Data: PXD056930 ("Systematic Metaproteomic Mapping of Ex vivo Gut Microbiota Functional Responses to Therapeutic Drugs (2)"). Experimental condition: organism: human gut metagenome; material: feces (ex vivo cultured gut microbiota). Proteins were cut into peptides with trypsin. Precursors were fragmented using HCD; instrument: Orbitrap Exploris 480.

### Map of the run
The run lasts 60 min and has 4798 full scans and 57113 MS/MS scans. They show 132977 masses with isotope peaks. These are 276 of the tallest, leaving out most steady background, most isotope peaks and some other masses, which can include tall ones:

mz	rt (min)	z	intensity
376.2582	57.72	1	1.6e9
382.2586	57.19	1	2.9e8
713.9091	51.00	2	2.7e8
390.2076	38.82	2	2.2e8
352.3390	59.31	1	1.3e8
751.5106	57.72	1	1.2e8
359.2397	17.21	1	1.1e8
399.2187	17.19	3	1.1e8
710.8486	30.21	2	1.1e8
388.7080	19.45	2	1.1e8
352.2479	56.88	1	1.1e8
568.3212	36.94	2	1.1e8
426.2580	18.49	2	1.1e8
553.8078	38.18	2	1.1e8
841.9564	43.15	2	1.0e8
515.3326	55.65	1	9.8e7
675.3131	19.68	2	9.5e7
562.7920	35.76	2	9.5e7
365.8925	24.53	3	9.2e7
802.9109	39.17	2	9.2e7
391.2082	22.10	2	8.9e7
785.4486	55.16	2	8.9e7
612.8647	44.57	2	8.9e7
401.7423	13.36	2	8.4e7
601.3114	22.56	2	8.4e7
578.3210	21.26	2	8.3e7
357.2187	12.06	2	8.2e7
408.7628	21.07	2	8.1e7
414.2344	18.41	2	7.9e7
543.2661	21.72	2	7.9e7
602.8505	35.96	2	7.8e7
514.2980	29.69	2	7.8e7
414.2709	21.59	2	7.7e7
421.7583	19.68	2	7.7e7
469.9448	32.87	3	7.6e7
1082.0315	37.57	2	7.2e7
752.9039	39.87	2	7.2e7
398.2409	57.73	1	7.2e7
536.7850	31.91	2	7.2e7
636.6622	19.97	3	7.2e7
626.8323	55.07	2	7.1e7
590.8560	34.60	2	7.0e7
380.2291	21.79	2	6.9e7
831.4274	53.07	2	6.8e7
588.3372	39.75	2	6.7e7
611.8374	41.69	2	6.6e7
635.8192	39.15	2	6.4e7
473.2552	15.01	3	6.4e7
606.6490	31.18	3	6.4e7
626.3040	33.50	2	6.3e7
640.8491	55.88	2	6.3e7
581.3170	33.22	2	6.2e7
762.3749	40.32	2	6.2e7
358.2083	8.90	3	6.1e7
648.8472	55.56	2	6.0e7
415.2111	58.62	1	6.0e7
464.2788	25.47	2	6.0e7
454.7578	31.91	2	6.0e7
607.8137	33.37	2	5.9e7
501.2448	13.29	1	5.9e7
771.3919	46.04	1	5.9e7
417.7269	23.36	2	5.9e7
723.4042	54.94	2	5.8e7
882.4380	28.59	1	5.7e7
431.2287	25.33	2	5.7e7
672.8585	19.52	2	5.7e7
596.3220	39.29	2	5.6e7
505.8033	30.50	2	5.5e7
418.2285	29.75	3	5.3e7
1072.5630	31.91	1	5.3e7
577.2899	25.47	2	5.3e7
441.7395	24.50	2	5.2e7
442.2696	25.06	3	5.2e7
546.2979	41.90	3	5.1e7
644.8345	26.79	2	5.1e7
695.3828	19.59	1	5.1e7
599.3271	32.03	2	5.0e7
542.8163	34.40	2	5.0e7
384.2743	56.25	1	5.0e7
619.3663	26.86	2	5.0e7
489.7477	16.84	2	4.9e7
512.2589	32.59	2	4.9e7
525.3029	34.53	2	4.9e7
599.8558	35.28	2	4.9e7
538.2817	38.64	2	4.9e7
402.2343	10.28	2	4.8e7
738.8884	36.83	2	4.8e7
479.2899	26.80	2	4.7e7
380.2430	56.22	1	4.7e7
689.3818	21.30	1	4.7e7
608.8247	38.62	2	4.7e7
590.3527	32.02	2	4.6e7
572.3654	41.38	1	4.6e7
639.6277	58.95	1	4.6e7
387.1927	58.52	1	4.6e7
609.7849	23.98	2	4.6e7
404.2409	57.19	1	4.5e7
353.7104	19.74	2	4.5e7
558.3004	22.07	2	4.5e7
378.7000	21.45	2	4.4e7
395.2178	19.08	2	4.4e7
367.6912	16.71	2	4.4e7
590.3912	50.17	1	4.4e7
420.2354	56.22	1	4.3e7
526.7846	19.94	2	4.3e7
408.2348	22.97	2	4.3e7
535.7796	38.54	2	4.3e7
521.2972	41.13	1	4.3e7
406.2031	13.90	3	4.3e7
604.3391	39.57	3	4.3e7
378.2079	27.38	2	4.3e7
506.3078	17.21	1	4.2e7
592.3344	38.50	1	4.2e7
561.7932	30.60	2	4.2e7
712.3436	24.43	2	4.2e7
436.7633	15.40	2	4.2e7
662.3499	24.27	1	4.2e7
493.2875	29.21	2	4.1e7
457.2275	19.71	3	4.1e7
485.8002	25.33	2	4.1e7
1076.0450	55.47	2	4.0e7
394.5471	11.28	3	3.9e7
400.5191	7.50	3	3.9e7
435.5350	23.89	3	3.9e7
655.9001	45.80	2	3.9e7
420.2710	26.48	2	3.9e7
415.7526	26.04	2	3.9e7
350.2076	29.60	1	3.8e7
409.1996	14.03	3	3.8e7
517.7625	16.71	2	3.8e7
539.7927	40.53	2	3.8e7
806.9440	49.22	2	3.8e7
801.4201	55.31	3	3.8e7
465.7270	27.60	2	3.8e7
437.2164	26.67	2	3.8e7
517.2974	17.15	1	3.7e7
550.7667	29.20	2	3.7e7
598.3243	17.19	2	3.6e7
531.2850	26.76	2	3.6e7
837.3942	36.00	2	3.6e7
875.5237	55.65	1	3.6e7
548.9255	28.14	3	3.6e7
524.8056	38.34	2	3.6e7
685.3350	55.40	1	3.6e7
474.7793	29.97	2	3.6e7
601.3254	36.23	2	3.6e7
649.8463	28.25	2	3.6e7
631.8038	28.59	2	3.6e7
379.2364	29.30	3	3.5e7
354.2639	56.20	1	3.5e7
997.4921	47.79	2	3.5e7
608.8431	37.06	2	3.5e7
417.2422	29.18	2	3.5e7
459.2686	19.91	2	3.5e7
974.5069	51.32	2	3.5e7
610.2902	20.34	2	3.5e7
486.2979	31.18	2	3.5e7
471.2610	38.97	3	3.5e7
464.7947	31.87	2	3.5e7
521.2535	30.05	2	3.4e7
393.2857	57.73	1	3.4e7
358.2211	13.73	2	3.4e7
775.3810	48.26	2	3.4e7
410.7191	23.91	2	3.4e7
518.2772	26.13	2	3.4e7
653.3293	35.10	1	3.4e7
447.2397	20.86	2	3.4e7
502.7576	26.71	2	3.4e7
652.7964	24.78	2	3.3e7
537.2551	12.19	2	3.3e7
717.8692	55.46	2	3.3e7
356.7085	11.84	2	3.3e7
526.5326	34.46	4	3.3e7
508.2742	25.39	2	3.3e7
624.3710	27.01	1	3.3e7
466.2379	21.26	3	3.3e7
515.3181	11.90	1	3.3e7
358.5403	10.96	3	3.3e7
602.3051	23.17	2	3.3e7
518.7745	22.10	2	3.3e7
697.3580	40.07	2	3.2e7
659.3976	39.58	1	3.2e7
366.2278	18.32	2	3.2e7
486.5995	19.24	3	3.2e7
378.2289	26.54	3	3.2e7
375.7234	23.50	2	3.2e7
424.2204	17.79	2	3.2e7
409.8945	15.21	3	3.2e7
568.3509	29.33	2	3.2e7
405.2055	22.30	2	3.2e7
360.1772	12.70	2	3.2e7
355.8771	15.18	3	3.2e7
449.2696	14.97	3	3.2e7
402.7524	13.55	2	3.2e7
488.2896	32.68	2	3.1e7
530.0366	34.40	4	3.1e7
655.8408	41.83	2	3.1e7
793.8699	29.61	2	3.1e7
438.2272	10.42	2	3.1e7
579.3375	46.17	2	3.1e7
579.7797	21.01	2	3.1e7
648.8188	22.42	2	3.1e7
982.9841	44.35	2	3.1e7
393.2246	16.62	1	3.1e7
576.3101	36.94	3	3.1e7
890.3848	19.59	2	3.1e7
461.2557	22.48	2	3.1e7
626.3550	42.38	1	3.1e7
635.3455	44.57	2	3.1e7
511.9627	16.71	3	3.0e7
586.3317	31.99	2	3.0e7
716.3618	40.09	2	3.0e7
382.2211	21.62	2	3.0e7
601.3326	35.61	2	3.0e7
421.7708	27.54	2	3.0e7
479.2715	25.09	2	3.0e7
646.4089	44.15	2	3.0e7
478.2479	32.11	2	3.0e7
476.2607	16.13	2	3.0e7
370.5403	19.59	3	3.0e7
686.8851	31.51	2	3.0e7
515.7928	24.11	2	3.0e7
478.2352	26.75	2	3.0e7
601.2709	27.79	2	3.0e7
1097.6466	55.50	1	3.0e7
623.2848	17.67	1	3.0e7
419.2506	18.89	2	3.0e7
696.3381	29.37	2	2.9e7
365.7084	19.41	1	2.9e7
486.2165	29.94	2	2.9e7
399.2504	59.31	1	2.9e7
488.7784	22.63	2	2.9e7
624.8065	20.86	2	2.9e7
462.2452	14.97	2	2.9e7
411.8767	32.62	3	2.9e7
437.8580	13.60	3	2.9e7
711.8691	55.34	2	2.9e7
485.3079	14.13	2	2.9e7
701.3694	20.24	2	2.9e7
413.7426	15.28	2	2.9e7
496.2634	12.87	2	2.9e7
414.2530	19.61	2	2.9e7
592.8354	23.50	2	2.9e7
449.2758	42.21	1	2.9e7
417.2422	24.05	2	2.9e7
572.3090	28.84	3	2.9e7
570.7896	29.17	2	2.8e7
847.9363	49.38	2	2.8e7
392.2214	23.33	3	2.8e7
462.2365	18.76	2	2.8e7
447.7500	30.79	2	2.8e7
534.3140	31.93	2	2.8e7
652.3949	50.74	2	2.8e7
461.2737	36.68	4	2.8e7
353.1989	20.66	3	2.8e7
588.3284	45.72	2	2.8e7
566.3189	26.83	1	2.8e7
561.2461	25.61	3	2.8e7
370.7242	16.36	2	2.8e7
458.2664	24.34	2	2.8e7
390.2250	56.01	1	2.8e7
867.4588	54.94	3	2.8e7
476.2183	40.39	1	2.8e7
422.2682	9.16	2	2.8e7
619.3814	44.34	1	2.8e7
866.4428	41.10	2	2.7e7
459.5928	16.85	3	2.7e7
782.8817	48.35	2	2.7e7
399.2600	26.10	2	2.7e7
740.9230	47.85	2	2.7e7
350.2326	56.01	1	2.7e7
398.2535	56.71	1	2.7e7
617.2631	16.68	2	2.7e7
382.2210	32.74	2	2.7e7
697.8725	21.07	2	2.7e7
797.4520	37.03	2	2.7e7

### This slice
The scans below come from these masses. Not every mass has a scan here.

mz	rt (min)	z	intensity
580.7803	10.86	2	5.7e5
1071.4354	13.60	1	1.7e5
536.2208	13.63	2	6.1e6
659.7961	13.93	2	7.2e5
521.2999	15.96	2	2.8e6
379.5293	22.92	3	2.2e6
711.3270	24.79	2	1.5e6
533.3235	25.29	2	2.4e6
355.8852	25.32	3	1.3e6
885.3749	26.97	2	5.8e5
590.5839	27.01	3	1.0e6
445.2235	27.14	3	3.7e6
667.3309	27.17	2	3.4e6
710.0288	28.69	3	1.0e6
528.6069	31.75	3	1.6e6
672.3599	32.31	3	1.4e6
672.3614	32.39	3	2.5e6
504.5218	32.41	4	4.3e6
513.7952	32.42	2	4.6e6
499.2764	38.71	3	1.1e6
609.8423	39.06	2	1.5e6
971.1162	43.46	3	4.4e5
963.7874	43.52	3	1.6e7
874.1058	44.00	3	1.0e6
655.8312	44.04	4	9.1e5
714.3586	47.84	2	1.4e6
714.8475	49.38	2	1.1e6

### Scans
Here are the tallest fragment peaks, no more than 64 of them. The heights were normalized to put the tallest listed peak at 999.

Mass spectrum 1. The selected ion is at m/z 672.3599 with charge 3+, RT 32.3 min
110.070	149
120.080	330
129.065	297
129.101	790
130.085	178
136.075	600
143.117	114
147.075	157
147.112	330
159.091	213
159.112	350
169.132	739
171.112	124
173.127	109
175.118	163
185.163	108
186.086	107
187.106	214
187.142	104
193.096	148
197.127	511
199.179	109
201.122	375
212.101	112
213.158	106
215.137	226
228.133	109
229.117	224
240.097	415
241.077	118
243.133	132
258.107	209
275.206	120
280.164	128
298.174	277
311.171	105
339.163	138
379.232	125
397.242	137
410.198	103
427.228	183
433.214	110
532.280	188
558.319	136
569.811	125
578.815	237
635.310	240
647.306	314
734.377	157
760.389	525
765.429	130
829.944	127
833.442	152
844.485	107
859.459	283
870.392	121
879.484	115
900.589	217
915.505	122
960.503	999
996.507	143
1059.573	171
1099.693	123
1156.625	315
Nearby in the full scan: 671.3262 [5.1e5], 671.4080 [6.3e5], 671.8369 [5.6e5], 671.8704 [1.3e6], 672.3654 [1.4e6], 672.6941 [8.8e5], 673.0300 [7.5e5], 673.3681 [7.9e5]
Peak annotations:
ion	m/z
y1	147.11
y2	275.21
y8	900.59
y10	1099.69
y14^2+	765.43
y15^2+	829.94
y16^2+	879.48
b2	258.11
y1-H2O	129.10
y1-NH3	130.09
b2-H2O	240.10
b2-NH3	241.08
b3-H2O	339.16
Interpretation: EQVEEEATAQGIVDKIKK
P(correct): 90%
Other candidates: -

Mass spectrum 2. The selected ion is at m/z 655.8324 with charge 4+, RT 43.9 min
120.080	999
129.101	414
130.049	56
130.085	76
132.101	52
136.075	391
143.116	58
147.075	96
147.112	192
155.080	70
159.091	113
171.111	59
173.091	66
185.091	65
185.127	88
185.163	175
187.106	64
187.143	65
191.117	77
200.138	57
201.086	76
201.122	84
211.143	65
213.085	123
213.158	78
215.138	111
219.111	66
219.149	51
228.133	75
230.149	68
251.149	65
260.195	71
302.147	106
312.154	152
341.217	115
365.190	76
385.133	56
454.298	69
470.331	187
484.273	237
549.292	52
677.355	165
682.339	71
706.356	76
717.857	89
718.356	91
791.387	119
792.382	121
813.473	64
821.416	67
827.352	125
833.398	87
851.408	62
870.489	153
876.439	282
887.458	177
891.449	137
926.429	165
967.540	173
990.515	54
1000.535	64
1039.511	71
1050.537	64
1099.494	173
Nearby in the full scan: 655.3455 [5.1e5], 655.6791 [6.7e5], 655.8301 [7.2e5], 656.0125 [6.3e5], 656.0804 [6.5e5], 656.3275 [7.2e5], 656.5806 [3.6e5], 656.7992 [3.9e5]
Peak annotations:
ion	m/z
y1	147.11
y8	876.44
y12^2+	682.34
y13^2+	717.86
y14^2+	791.39
b2	251.15
b3	365.19
b8	926.43
b9	1039.51
y1-H2O	129.10
y1-NH3	130.09
imm(F)	120.08
imm(Y)	136.08
y13^2+ isotope	718.36
Interpretation: LHNPSYDVLFAEETKPGLEGFEK
P(correct): 90%
Other candidates: -

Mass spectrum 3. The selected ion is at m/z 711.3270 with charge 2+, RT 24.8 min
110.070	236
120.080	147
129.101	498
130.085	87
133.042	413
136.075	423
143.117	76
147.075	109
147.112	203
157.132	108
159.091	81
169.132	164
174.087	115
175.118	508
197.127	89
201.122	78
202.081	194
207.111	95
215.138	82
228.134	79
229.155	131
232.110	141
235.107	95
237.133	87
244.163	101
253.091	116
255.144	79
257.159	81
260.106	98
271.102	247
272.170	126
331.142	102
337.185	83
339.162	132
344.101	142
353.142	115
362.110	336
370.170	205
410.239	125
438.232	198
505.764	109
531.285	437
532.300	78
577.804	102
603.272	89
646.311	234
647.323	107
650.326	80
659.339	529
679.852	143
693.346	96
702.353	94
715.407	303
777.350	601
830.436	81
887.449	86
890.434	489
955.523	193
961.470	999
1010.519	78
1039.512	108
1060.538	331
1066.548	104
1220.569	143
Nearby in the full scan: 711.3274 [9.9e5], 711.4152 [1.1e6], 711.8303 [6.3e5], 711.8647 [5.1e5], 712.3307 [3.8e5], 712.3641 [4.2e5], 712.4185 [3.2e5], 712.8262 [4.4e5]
Peak annotations:
ion	m/z
y1	175.12
y2	272.17
y5	531.29
y6	646.31
y7	777.35
y8	890.43
y9	961.47
y10	1060.54
y11	1220.57
b2	202.08
b3	362.11
y2-NH3	255.14
b3-H2O	344.10
a2	174.09
internal C[+57.0215]VA	331.14
imm(C(cam))	133.04
Interpretation: NSC[+57.0215]VAIMDGTTPR
P(correct): 99%
Other candidates: -

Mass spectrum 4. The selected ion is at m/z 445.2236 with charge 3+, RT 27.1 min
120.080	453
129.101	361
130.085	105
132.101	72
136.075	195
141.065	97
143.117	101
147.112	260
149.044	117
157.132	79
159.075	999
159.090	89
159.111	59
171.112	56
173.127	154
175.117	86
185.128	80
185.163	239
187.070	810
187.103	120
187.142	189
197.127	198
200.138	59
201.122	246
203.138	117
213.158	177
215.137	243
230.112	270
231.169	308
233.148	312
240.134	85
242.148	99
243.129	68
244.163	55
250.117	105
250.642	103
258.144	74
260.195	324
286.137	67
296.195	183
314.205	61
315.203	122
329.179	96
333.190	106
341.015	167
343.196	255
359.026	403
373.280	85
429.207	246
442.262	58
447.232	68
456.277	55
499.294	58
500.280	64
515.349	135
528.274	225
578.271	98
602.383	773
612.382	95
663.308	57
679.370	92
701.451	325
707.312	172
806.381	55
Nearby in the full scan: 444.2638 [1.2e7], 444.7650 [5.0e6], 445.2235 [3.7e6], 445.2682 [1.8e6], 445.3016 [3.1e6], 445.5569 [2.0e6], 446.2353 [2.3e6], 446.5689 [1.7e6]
Peak annotations:
ion	m/z
y1	147.11
y2	333.19
y3	447.23
y4	578.27
y5	707.31
y6	806.38
b4	429.21
b5	528.27
y1-H2O	129.10
y1-NH3	130.09
a5	500.28
imm(W)	159.09
Interpretation: KGQDVVEMNWK
P(correct): 90%
Other candidates: -

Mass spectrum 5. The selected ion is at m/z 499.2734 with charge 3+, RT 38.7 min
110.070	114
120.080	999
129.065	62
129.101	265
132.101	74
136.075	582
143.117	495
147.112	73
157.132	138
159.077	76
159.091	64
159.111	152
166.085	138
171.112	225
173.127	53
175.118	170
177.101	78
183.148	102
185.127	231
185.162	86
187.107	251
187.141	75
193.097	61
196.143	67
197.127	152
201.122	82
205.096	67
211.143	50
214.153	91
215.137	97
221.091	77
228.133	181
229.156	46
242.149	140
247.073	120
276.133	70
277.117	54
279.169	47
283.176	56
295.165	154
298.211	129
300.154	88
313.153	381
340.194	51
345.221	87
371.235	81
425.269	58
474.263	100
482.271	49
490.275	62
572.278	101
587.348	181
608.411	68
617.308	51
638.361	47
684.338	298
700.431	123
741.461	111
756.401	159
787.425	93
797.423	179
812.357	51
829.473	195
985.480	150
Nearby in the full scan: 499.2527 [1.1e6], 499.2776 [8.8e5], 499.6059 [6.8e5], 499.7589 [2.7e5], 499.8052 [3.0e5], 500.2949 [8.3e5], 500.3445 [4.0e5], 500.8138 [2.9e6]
Peak annotations:
ion	m/z
y1	175.12
y6	684.34
y7	797.42
y9	985.48
b2	129.07
b3	242.15
a3	214.15
imm(H)	110.07
Interpretation: AGIVGIGMIGSDHLR
P(correct): 90%
Other candidates: -

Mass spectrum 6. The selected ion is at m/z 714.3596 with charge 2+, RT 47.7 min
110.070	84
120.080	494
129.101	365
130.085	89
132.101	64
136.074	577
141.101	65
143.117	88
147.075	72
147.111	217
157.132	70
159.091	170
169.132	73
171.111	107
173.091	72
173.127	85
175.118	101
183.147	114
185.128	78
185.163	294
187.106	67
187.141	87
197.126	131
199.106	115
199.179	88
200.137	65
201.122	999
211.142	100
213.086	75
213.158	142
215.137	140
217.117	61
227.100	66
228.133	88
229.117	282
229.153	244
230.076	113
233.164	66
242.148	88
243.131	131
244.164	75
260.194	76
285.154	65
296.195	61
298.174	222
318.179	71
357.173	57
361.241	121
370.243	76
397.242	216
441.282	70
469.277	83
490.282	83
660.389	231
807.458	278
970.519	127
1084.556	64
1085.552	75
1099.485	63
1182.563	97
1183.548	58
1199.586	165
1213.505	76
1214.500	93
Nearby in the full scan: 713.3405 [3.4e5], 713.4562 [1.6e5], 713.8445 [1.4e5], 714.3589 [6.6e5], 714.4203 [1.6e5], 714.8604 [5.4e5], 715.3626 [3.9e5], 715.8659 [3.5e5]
Peak annotations:
ion	m/z
y1	147.11
y2	260.19
y3	361.24
y4	490.28
y6	660.39
y7	807.46
y8	970.52
y9	1084.56
y10	1199.59
b2	229.12
y1-H2O	129.10
y1-NH3	130.09
y10-NH3	1182.56
a2	201.12
internal GL-CO	143.12
internal GL	171.11
internal TL-CO	187.14
internal TL-H2O	197.13
internal TL	215.14
internal DN	230.08
internal LE	243.13
internal FGL	318.18
imm(F)	120.08
imm(Y)	136.07
y9 isotope	1085.55
Interpretation: DIDNYFGLETLK
P(correct): 99%
Other candidates: -

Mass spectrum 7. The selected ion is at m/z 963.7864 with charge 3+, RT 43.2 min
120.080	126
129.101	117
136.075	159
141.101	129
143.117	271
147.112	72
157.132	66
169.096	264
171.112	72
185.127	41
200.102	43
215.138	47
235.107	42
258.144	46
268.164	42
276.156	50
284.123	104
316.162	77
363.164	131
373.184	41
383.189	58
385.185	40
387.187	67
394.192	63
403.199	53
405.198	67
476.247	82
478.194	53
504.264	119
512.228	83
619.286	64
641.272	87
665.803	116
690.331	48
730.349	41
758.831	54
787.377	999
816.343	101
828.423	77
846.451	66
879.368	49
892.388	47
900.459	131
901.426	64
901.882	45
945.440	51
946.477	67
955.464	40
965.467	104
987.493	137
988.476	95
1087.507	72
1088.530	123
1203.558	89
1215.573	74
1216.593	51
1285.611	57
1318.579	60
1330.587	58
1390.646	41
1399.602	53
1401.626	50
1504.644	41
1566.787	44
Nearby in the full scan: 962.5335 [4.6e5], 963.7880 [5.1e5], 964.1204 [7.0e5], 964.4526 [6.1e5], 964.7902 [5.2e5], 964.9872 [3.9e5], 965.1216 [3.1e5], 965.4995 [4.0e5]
Peak annotations:
ion	m/z
y1	147.11
y2	276.16
y3	405.20
y4	504.26
y5	619.29
y6	690.33
y7	787.38
y7^2+	394.19
y8	900.46
y9	987.49
y10	1088.53
y11	1203.56
y12	1318.58
y14	1504.64
b2	171.11
b3	268.16
y1-H2O	129.10
y2-H2O	258.14
y3-H2O	387.19
y7-H2O^2+	385.19
b17-H2O^2+	892.39
a2	143.12
internal PA-CO	141.10
internal PA	169.10
internal FS	235.11
internal PAD	284.12
internal PAF	316.16
internal PADV	383.19
internal PADVE	512.23
internal PADVEE	641.27
imm(F)	120.08
imm(Y)	136.08
Interpretation: GIPAFSIYGHDVQDADDTSIPADVEEK
P(correct): 99%
Other candidates: -

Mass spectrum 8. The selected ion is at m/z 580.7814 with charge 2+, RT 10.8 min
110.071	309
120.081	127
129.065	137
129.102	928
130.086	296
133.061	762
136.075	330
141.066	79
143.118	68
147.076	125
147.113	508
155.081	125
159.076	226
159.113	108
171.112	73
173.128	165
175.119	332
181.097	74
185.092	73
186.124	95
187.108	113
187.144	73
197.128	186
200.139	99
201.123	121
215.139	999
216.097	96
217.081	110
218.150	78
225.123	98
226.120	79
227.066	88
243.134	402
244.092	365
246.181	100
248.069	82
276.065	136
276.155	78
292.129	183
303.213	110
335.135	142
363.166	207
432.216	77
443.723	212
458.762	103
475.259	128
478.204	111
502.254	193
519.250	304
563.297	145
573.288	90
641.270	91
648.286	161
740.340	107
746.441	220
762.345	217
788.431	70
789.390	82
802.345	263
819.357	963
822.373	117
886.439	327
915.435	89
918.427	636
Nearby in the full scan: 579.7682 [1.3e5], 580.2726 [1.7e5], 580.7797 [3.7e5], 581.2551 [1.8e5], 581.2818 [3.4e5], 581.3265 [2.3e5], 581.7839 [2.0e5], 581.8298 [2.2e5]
Peak annotations:
ion	m/z
y1	175.12
y3	432.22
y4	519.25
y5	648.29
y6	762.35
y7	819.36
y8	918.43
b2	243.13
b2-H2O	225.12
a2	215.14
Interpretation: EIVGNESQER
P(correct): 99%
Other candidates: -

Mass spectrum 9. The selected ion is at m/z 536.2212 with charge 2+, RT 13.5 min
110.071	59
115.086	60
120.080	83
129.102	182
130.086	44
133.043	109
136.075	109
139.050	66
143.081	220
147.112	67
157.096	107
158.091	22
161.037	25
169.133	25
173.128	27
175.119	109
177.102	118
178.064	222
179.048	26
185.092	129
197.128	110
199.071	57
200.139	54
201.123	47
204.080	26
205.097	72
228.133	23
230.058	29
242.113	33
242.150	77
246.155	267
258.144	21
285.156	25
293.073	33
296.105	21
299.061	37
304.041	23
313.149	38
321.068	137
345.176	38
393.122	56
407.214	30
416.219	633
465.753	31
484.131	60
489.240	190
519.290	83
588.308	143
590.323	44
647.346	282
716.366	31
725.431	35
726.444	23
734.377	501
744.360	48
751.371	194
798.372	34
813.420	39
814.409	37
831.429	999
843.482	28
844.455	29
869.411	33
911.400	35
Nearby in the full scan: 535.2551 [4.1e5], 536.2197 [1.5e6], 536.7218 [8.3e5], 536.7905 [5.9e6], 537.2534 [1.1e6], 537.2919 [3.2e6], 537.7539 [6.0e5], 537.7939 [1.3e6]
Peak annotations:
ion	m/z
y1	175.12
y2	246.16
y5	489.24
y6	588.31
y7	751.37
y8	911.40
b2	321.07
b3	484.13
y1-NH3	158.09
a1	133.04
a2	293.07
internal VGA	228.13
imm(Y)	136.08
Interpretation: C[+57.0215]C[+57.0215]YVGADAR
P(correct): 99%
Other candidates: -

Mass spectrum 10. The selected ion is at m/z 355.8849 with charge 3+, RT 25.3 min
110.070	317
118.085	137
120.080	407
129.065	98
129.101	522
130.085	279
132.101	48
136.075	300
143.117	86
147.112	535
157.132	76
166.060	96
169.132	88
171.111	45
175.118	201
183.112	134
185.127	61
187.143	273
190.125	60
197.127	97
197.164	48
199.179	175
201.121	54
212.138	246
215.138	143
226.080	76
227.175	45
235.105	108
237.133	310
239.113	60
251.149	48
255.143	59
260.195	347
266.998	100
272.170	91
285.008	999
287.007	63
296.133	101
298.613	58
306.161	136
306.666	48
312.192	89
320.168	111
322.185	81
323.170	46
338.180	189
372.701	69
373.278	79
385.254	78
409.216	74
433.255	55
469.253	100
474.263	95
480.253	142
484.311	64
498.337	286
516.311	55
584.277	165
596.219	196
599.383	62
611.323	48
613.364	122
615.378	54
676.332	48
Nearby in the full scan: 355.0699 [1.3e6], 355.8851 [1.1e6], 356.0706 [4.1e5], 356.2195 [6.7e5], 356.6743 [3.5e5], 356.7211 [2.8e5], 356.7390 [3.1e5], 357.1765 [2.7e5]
Peak annotations:
ion	m/z
y1	147.11
y2	260.20
y3	373.28
y3^2+	187.14
y5	615.38
b2	237.13
b3	338.18
y1-H2O	129.10
y1-NH3	130.09
y4-NH3	484.31
b3-H2O	320.17
b4-H2O	433.26
b6-NH3	676.33
imm(H)	110.07
Interpretation: VHTINQLLK
P(correct): 99%
Other candidates: -

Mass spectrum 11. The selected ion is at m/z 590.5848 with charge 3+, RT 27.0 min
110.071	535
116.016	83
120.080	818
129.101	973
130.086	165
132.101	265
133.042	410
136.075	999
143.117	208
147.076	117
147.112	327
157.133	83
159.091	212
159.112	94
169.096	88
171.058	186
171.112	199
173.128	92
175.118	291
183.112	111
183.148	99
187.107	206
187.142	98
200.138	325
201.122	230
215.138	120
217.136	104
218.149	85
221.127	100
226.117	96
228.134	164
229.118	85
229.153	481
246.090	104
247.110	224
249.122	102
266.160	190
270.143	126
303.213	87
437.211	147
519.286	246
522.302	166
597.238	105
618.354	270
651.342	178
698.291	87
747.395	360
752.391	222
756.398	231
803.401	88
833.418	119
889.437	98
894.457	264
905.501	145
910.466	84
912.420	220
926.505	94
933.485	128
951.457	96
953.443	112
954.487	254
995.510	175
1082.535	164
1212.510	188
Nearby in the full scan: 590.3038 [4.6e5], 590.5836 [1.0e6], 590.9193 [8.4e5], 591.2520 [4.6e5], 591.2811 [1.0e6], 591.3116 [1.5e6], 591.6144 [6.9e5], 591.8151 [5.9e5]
Peak annotations:
ion	m/z
y1	175.12
y4	522.30
y5	651.34
y6	752.39
y7	912.42
b4	437.21
b5	597.24
b6	698.29
imm(H)	110.07
imm(F)	120.08
imm(C(cam))	133.04
Interpretation: HGLEC[+57.0215]TC[+57.0215]C[+57.0215]TESFIR
P(correct): 98%
Other candidates: -

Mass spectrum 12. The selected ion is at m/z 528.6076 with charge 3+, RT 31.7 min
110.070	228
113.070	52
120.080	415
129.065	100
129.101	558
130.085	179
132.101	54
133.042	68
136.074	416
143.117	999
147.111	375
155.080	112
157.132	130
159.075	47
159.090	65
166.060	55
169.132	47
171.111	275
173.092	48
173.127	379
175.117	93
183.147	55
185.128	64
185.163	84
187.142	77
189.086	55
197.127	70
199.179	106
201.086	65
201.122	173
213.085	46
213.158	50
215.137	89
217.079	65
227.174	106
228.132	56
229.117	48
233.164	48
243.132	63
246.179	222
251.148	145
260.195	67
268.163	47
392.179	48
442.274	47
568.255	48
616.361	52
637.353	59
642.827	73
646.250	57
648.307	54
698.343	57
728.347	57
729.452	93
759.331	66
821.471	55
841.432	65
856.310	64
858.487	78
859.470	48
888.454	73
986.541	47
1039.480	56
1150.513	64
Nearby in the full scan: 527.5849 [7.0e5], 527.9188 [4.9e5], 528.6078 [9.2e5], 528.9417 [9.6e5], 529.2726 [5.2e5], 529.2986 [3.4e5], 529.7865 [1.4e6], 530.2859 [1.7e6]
Peak annotations:
ion	m/z
y1	147.11
y2	246.18
y5	637.35
y7	821.47
y11^2+	642.83
b2	171.11
y1-H2O	129.10
y1-NH3	130.09
y12-H2O^2+	698.34
a2	143.12
internal YLD	392.18
internal PNDHAI	648.31
imm(H)	110.07
imm(Y)	136.07
Interpretation: GIEPNDHAIYLDVK
P(correct): 90%
Other candidates: -

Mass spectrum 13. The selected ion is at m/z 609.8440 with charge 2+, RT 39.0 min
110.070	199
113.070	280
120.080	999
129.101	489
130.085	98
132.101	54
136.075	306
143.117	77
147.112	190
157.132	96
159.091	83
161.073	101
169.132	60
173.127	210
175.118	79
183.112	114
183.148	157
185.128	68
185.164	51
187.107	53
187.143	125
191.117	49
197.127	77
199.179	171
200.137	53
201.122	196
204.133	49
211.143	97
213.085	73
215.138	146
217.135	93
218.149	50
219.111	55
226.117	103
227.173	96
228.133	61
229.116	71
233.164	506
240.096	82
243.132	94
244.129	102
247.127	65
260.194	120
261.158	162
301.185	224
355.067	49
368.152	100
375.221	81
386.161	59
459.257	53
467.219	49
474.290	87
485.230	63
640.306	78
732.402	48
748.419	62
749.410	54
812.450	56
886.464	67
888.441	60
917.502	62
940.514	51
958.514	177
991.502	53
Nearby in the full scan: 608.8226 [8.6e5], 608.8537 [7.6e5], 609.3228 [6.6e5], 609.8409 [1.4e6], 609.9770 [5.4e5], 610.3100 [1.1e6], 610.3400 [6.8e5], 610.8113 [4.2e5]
Peak annotations:
ion	m/z
y1	132.10
y2	260.19
y3	375.22
y4	474.29
y8	958.51
b2	261.16
y7-NH3	812.45
a2	233.16
internal EQQ-H2O	368.15
internal EQQ	386.16
internal EQQV	485.23
imm(F)	120.08
Interpretation: FLEQQVVDKL
P(correct): 75%
Other candidates: none of these (25%)

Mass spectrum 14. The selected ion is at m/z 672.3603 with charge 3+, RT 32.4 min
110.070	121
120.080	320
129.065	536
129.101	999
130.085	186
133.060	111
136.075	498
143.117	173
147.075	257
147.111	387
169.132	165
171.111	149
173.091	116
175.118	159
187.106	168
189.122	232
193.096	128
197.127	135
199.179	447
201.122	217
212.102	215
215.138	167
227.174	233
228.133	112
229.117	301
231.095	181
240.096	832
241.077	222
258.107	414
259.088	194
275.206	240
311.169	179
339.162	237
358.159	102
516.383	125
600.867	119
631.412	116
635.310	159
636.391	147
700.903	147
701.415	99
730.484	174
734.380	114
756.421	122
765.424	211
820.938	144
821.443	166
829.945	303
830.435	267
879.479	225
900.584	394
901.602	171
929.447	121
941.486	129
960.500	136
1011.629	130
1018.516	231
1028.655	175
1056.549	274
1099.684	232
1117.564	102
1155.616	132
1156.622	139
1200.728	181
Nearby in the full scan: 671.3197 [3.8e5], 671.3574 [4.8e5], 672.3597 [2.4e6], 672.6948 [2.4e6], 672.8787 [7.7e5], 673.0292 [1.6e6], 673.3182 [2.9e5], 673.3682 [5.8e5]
The same precursor as scan 1 and at about the same time. Shared peaks include scan 1's b2, y1, y2, y8, y10, y14^2+, y15^2+ and y16^2+.
Peak annotations:
ion	m/z
y1	147.11
y2	275.21
y4	516.38
y5	631.41
y6	730.48
y8	900.58
y9	1028.66
y10	1099.68
y11	1200.73
y11^2+	600.87
y12^2+	636.39
y13^2+	700.90
y14^2+	765.42
y15^2+	829.95
y16^2+	879.48
b2	258.11
y1-H2O	129.10
y1-NH3	130.09
y9-NH3	1011.63
y14-H2O^2+	756.42
y15-H2O^2+	820.94
y15-NH3^2+	821.44
b2-H2O	240.10
b2-NH3	241.08
b3-H2O	339.16
internal VEE	358.16
Interpretation: EQVEEEATAQGIVDKIKK
P(correct): 99%
Other candidates: -

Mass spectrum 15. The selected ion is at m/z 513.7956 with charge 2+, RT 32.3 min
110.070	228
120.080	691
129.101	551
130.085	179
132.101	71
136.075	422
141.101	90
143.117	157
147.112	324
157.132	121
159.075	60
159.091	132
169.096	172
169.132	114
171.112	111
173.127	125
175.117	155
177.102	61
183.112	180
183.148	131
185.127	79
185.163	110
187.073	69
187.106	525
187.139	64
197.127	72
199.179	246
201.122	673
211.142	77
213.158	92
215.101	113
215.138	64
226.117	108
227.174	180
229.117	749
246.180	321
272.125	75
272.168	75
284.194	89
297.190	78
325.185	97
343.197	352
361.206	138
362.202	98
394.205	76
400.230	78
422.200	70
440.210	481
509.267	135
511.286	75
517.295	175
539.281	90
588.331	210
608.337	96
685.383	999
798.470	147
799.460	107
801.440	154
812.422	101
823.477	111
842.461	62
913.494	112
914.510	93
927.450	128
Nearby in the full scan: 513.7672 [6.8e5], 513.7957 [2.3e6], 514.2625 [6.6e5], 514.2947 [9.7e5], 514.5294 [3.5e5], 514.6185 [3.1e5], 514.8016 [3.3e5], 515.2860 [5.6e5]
Peak annotations:
ion	m/z
y1	147.11
y2	246.18
y3	361.21
y5	517.30
y6	588.33
y7	685.38
y7^2+	343.20
y8	798.47
y9	913.49
b2	229.12
y1-H2O	129.10
y1-NH3	130.09
a2	201.12
internal PAG	226.12
internal GVD	272.13
internal PAGV	325.19
internal PAGVD	440.21
internal PAGVDV	539.28
Interpretation: LDLPAGVDVK
P(correct): 99%
Other candidates: -

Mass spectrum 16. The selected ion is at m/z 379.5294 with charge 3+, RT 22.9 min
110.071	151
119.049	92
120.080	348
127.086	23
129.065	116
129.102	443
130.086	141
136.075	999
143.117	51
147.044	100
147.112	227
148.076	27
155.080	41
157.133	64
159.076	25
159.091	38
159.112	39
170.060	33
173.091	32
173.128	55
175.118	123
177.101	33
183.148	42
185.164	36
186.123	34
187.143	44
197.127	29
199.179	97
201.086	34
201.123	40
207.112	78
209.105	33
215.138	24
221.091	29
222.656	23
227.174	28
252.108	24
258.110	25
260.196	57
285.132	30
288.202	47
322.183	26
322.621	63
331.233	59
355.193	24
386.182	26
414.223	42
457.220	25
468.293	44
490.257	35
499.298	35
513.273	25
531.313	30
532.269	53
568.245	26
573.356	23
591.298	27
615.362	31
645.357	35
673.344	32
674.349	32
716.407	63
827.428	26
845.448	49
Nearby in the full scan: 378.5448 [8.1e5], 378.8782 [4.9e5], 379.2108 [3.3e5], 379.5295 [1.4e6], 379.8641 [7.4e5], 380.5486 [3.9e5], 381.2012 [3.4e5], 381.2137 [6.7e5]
Peak annotations:
ion	m/z
y1	147.11
y2	260.20
y3	331.23
y4	468.29
y5	615.36
y6	716.41
y7	845.45
b2	221.09
y1-H2O	129.10
y1-NH3	130.09
y7-H2O^2+	414.22
internal GA	129.07
internal AE-CO	173.09
internal AE	201.09
internal HA	209.11
internal GAE	258.11
internal FH	285.13
internal TFH	386.18
internal TFHA	457.22
imm(H)	110.07
imm(F)	120.08
imm(Y)	136.08
Interpretation: YGAETFHALK
P(correct): 99%
Other candidates: -

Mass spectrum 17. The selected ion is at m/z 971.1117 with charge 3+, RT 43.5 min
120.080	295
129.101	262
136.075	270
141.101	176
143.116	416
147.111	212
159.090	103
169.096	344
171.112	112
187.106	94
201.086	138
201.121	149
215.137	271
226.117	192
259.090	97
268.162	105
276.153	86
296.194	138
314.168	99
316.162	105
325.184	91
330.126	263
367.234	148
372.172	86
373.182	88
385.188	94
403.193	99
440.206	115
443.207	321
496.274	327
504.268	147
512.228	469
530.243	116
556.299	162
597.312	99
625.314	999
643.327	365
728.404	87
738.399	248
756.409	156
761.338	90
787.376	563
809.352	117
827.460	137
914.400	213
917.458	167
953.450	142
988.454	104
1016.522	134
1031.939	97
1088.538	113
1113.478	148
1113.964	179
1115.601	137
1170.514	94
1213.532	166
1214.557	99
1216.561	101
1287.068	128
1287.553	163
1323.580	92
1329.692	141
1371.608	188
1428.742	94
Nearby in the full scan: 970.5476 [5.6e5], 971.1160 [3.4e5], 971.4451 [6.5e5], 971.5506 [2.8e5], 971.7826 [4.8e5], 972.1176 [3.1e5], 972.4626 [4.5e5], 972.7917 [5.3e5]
Peak annotations:
ion	m/z
y1	147.11
y2	276.15
y4	504.27
y7	787.38
y10	1088.54
y19^2+	1031.94
y20^2+	1113.48
y22^2+	1213.53
y23^2+	1287.07
y25^3+	914.40
b2	171.11
b3	268.16
y1-H2O	129.10
y7-H2O^2+	385.19
y12-NH3	1323.58
a2	143.12
internal PAF	316.16
internal PAFS	403.19
internal PADVE	512.23
imm(F)	120.08
imm(Y)	136.08
Interpretation: GIPAFSIYGHDVQDADDTSIPADVEEK and a sodium ion in place of a proton (+21.982 Da), position not fixed by the fragments
P(correct): 40%
Other candidates: none of these (60%)

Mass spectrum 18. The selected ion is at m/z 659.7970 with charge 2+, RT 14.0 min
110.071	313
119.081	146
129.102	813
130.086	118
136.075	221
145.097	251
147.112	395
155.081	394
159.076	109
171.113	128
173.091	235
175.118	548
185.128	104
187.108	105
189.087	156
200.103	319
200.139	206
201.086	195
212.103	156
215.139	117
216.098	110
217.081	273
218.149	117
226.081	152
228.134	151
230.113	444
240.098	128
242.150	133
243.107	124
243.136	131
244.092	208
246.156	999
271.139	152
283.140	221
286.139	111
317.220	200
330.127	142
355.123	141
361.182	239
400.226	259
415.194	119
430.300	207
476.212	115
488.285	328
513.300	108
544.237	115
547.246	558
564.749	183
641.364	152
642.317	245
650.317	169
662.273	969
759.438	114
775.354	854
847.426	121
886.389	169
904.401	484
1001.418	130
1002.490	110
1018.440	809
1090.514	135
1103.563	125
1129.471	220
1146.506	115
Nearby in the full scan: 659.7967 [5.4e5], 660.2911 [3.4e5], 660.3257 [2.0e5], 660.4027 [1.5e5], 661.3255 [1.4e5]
Peak annotations:
ion	m/z
y1	175.12
y2	246.16
y3	361.18
y4	476.21
y5	547.25
y6	662.27
y7	775.35
y8	904.40
y9	1018.44
y10	1146.51
b2	173.09
b4	415.19
b5	544.24
y8-H2O	886.39
y9-NH3	1001.42
y10-NH3	1129.47
y10-H2O^2+	564.75
b2-H2O	155.08
b3-H2O	283.14
a2	145.10
internal TQ-H2O	212.10
internal EL-CO	215.14
internal NE-CO	216.10
internal NE-H2O	226.08
internal TQ	230.11
internal QN	243.11
internal EL	243.14
internal NE	244.09
Interpretation: ATQNELDADDAR
P(correct): 99%
Other candidates: -

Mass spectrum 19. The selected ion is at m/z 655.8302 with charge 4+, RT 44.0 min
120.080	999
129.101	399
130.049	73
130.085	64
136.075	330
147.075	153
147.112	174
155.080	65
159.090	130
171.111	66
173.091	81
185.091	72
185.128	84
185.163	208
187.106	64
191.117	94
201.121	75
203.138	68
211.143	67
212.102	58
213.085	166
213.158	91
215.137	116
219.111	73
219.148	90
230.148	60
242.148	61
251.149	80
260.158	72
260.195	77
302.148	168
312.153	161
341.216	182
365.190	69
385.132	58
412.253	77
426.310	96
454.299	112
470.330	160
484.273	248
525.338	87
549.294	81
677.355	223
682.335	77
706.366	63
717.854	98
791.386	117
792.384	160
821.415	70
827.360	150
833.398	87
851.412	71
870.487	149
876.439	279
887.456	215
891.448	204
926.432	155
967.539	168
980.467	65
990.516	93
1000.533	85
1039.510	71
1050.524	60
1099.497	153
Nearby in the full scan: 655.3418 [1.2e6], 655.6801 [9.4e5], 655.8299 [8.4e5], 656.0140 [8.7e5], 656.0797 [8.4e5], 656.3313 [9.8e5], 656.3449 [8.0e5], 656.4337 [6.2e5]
Same precursor as scan 2 and at about the same time. The peaks in common include scan 2's b3, b8, b9, y1, y8, y12^2+, y13^2+ and y14^2+.
Peak annotations:
ion	m/z
y1	147.11
y8	876.44
y12^2+	682.34
y13^2+	717.85
y14^2+	791.39
b2	251.15
b3	365.19
b7	827.36
b8	926.43
b9	1039.51
y1-H2O	129.10
y1-NH3	130.09
imm(F)	120.08
imm(Y)	136.08
Interpretation: LHNPSYDVLFAEETKPGLEGFEK
P(correct): 90%
Other candidates: -

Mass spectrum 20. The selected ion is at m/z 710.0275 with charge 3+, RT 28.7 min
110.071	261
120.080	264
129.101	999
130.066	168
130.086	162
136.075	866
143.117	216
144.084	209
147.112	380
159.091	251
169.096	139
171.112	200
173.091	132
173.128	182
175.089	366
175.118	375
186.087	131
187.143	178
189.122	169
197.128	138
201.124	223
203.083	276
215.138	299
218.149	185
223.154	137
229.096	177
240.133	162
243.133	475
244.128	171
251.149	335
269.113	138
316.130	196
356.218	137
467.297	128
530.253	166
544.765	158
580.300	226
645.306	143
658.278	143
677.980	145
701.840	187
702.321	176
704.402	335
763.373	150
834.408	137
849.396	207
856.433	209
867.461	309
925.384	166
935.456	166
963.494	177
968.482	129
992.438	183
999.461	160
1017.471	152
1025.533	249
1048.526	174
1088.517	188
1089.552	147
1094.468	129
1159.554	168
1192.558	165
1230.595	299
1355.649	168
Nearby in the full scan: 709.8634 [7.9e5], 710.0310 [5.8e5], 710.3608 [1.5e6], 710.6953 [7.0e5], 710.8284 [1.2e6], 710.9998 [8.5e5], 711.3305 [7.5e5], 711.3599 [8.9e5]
Peak annotations:
ion	m/z
y1	175.12
y6	704.40
y7	867.46
y9	1025.53
y12	1355.65
y15^2+	856.43
y17^2+	963.49
b2	203.08
a2	175.09
imm(Y)	136.08
Interpretation: MATIDKLTNDGTYSNLSKR
P(correct): 90%
Other candidates: -

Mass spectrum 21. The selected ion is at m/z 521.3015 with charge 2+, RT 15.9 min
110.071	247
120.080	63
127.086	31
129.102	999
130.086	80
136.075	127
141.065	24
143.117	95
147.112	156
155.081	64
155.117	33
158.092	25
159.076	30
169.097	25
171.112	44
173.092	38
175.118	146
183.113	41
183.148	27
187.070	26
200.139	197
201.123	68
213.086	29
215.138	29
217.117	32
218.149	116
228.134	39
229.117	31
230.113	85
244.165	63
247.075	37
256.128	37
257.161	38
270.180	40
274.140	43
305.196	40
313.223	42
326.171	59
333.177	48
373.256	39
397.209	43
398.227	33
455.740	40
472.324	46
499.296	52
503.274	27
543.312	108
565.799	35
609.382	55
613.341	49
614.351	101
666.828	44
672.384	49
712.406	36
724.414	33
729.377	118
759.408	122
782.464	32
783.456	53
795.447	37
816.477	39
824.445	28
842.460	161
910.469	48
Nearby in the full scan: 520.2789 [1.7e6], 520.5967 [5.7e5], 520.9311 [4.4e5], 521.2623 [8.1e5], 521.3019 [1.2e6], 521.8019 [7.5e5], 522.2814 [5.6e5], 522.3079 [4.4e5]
Peak annotations: none
Interpretation: no peptide assigned

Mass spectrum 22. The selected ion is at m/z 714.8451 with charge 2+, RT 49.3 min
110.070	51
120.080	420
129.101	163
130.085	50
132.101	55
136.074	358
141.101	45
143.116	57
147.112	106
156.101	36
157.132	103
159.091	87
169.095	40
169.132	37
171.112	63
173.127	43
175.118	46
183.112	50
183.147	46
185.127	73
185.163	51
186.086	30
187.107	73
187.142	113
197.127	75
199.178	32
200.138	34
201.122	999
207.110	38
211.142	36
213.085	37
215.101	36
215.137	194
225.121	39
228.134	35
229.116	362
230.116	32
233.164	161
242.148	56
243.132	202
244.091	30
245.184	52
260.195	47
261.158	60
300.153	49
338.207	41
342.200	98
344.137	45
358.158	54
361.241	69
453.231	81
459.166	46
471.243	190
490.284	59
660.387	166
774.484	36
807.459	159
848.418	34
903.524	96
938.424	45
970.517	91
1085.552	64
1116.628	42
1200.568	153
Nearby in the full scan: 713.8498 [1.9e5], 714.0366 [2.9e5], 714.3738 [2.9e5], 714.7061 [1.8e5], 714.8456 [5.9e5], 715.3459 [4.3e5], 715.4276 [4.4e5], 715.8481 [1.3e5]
Compared with scan 6, the neutral mass is about 0.97 Da heavier. The peaks in common include scan 6's b2, y1, y2, y3, y4, y6, y7 and y8. Shifted by that mass: scan 6's y10 to 1200.57.
Peak annotations:
ion	m/z
y1	147.11
y2	260.20
y3	361.24
y4	490.28
y6	660.39
y7	807.46
y8	970.52
y9	1085.55
y10	1200.57
b2	229.12
b4	459.17
y1-H2O	129.10
y1-NH3	130.09
a2	201.12
internal GL-CO	143.12
internal GL	171.11
internal TL-CO	187.14
internal TL-H2O	197.13
internal TL	215.14
internal LE-H2O	225.12
internal LE	243.13
internal GLE	300.15
imm(F)	120.08
imm(Y)	136.07
Interpretation: DIDN[+0.9840]YFGLETLK
P(correct): 99%
Other candidates: -

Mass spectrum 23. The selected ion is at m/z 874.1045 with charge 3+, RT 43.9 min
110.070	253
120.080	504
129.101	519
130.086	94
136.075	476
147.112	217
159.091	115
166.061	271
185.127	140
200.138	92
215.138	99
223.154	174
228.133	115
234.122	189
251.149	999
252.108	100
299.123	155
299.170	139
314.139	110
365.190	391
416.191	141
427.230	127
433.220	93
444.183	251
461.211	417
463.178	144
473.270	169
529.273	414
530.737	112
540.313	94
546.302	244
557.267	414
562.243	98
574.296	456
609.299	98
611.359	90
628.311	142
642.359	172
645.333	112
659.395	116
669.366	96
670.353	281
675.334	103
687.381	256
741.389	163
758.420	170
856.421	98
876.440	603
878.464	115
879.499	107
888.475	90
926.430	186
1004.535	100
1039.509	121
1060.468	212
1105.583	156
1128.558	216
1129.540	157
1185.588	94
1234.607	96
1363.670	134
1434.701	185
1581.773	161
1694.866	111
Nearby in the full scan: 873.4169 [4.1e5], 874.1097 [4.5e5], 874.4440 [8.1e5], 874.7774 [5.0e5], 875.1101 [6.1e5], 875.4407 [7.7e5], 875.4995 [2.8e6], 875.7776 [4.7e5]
The same neutral mass as scan 19, at another charge and at about the same time. The peaks in common include scan 19's b2, b3, b8, b9, y1 and y8.
Peak annotations:
ion	m/z
y1	147.11
y8	876.44
y9	1004.54
y10	1105.58
y12	1363.67
y13	1434.70
y14	1581.77
y15	1694.87
y20^2+	1128.56
b2	251.15
b3	365.19
b8	926.43
b9	1039.51
y1-H2O	129.10
y1-NH3	130.09
y11-NH3^2+	609.30
a2	223.15
internal HN	252.11
internal PSYD	463.18
internal PSYDV	562.24
internal PSYDVL	675.33
imm(H)	110.07
imm(F)	120.08
imm(Y)	136.08
Interpretation: LHNPSYDVLFAEETKPGLEGFEK
P(correct): 99%
Other candidates: -

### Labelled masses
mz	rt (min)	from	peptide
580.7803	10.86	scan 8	EIVGNESQER
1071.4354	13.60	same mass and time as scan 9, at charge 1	C[+57.0215]C[+57.0215]YVGADAR
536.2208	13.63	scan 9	C[+57.0215]C[+57.0215]YVGADAR
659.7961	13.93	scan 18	ATQNELDADDAR
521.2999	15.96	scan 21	unknown
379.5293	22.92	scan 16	YGAETFHALK
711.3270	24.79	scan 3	NSC[+57.0215]VAIMDGTTPR
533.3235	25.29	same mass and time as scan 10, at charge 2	VHTINQLLK
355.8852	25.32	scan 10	VHTINQLLK
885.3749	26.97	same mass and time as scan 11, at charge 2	HGLEC[+57.0215]TC[+57.0215]C[+57.0215]TESFIR
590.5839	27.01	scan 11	HGLEC[+57.0215]TC[+57.0215]C[+57.0215]TESFIR
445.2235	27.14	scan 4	KGQDVVEMNWK
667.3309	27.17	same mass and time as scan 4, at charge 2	KGQDVVEMNWK
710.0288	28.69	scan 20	MATIDKLTNDGTYSNLSKR
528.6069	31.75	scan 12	GIEPNDHAIYLDVK
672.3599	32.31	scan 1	EQVEEEATAQGIVDKIKK
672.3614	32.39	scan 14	EQVEEEATAQGIVDKIKK
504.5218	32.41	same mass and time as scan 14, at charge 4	EQVEEEATAQGIVDKIKK
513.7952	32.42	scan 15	LDLPAGVDVK
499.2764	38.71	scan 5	AGIVGIGMIGSDHLR
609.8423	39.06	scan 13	FLEQQVVDKL (uncertain)
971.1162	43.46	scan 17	GIPAFSIYGHDVQDADDTSIPADVEEK with a sodium ion in place of a proton (+21.982 Da) (unlocalised) (only a guess)
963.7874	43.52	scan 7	GIPAFSIYGHDVQDADDTSIPADVEEK
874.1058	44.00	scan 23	LHNPSYDVLFAEETKPGLEGFEK
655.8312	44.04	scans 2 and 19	LHNPSYDVLFAEETKPGLEGFEK
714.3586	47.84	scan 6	DIDNYFGLETLK
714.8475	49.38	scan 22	DIDN[+0.9840]YFGLETLK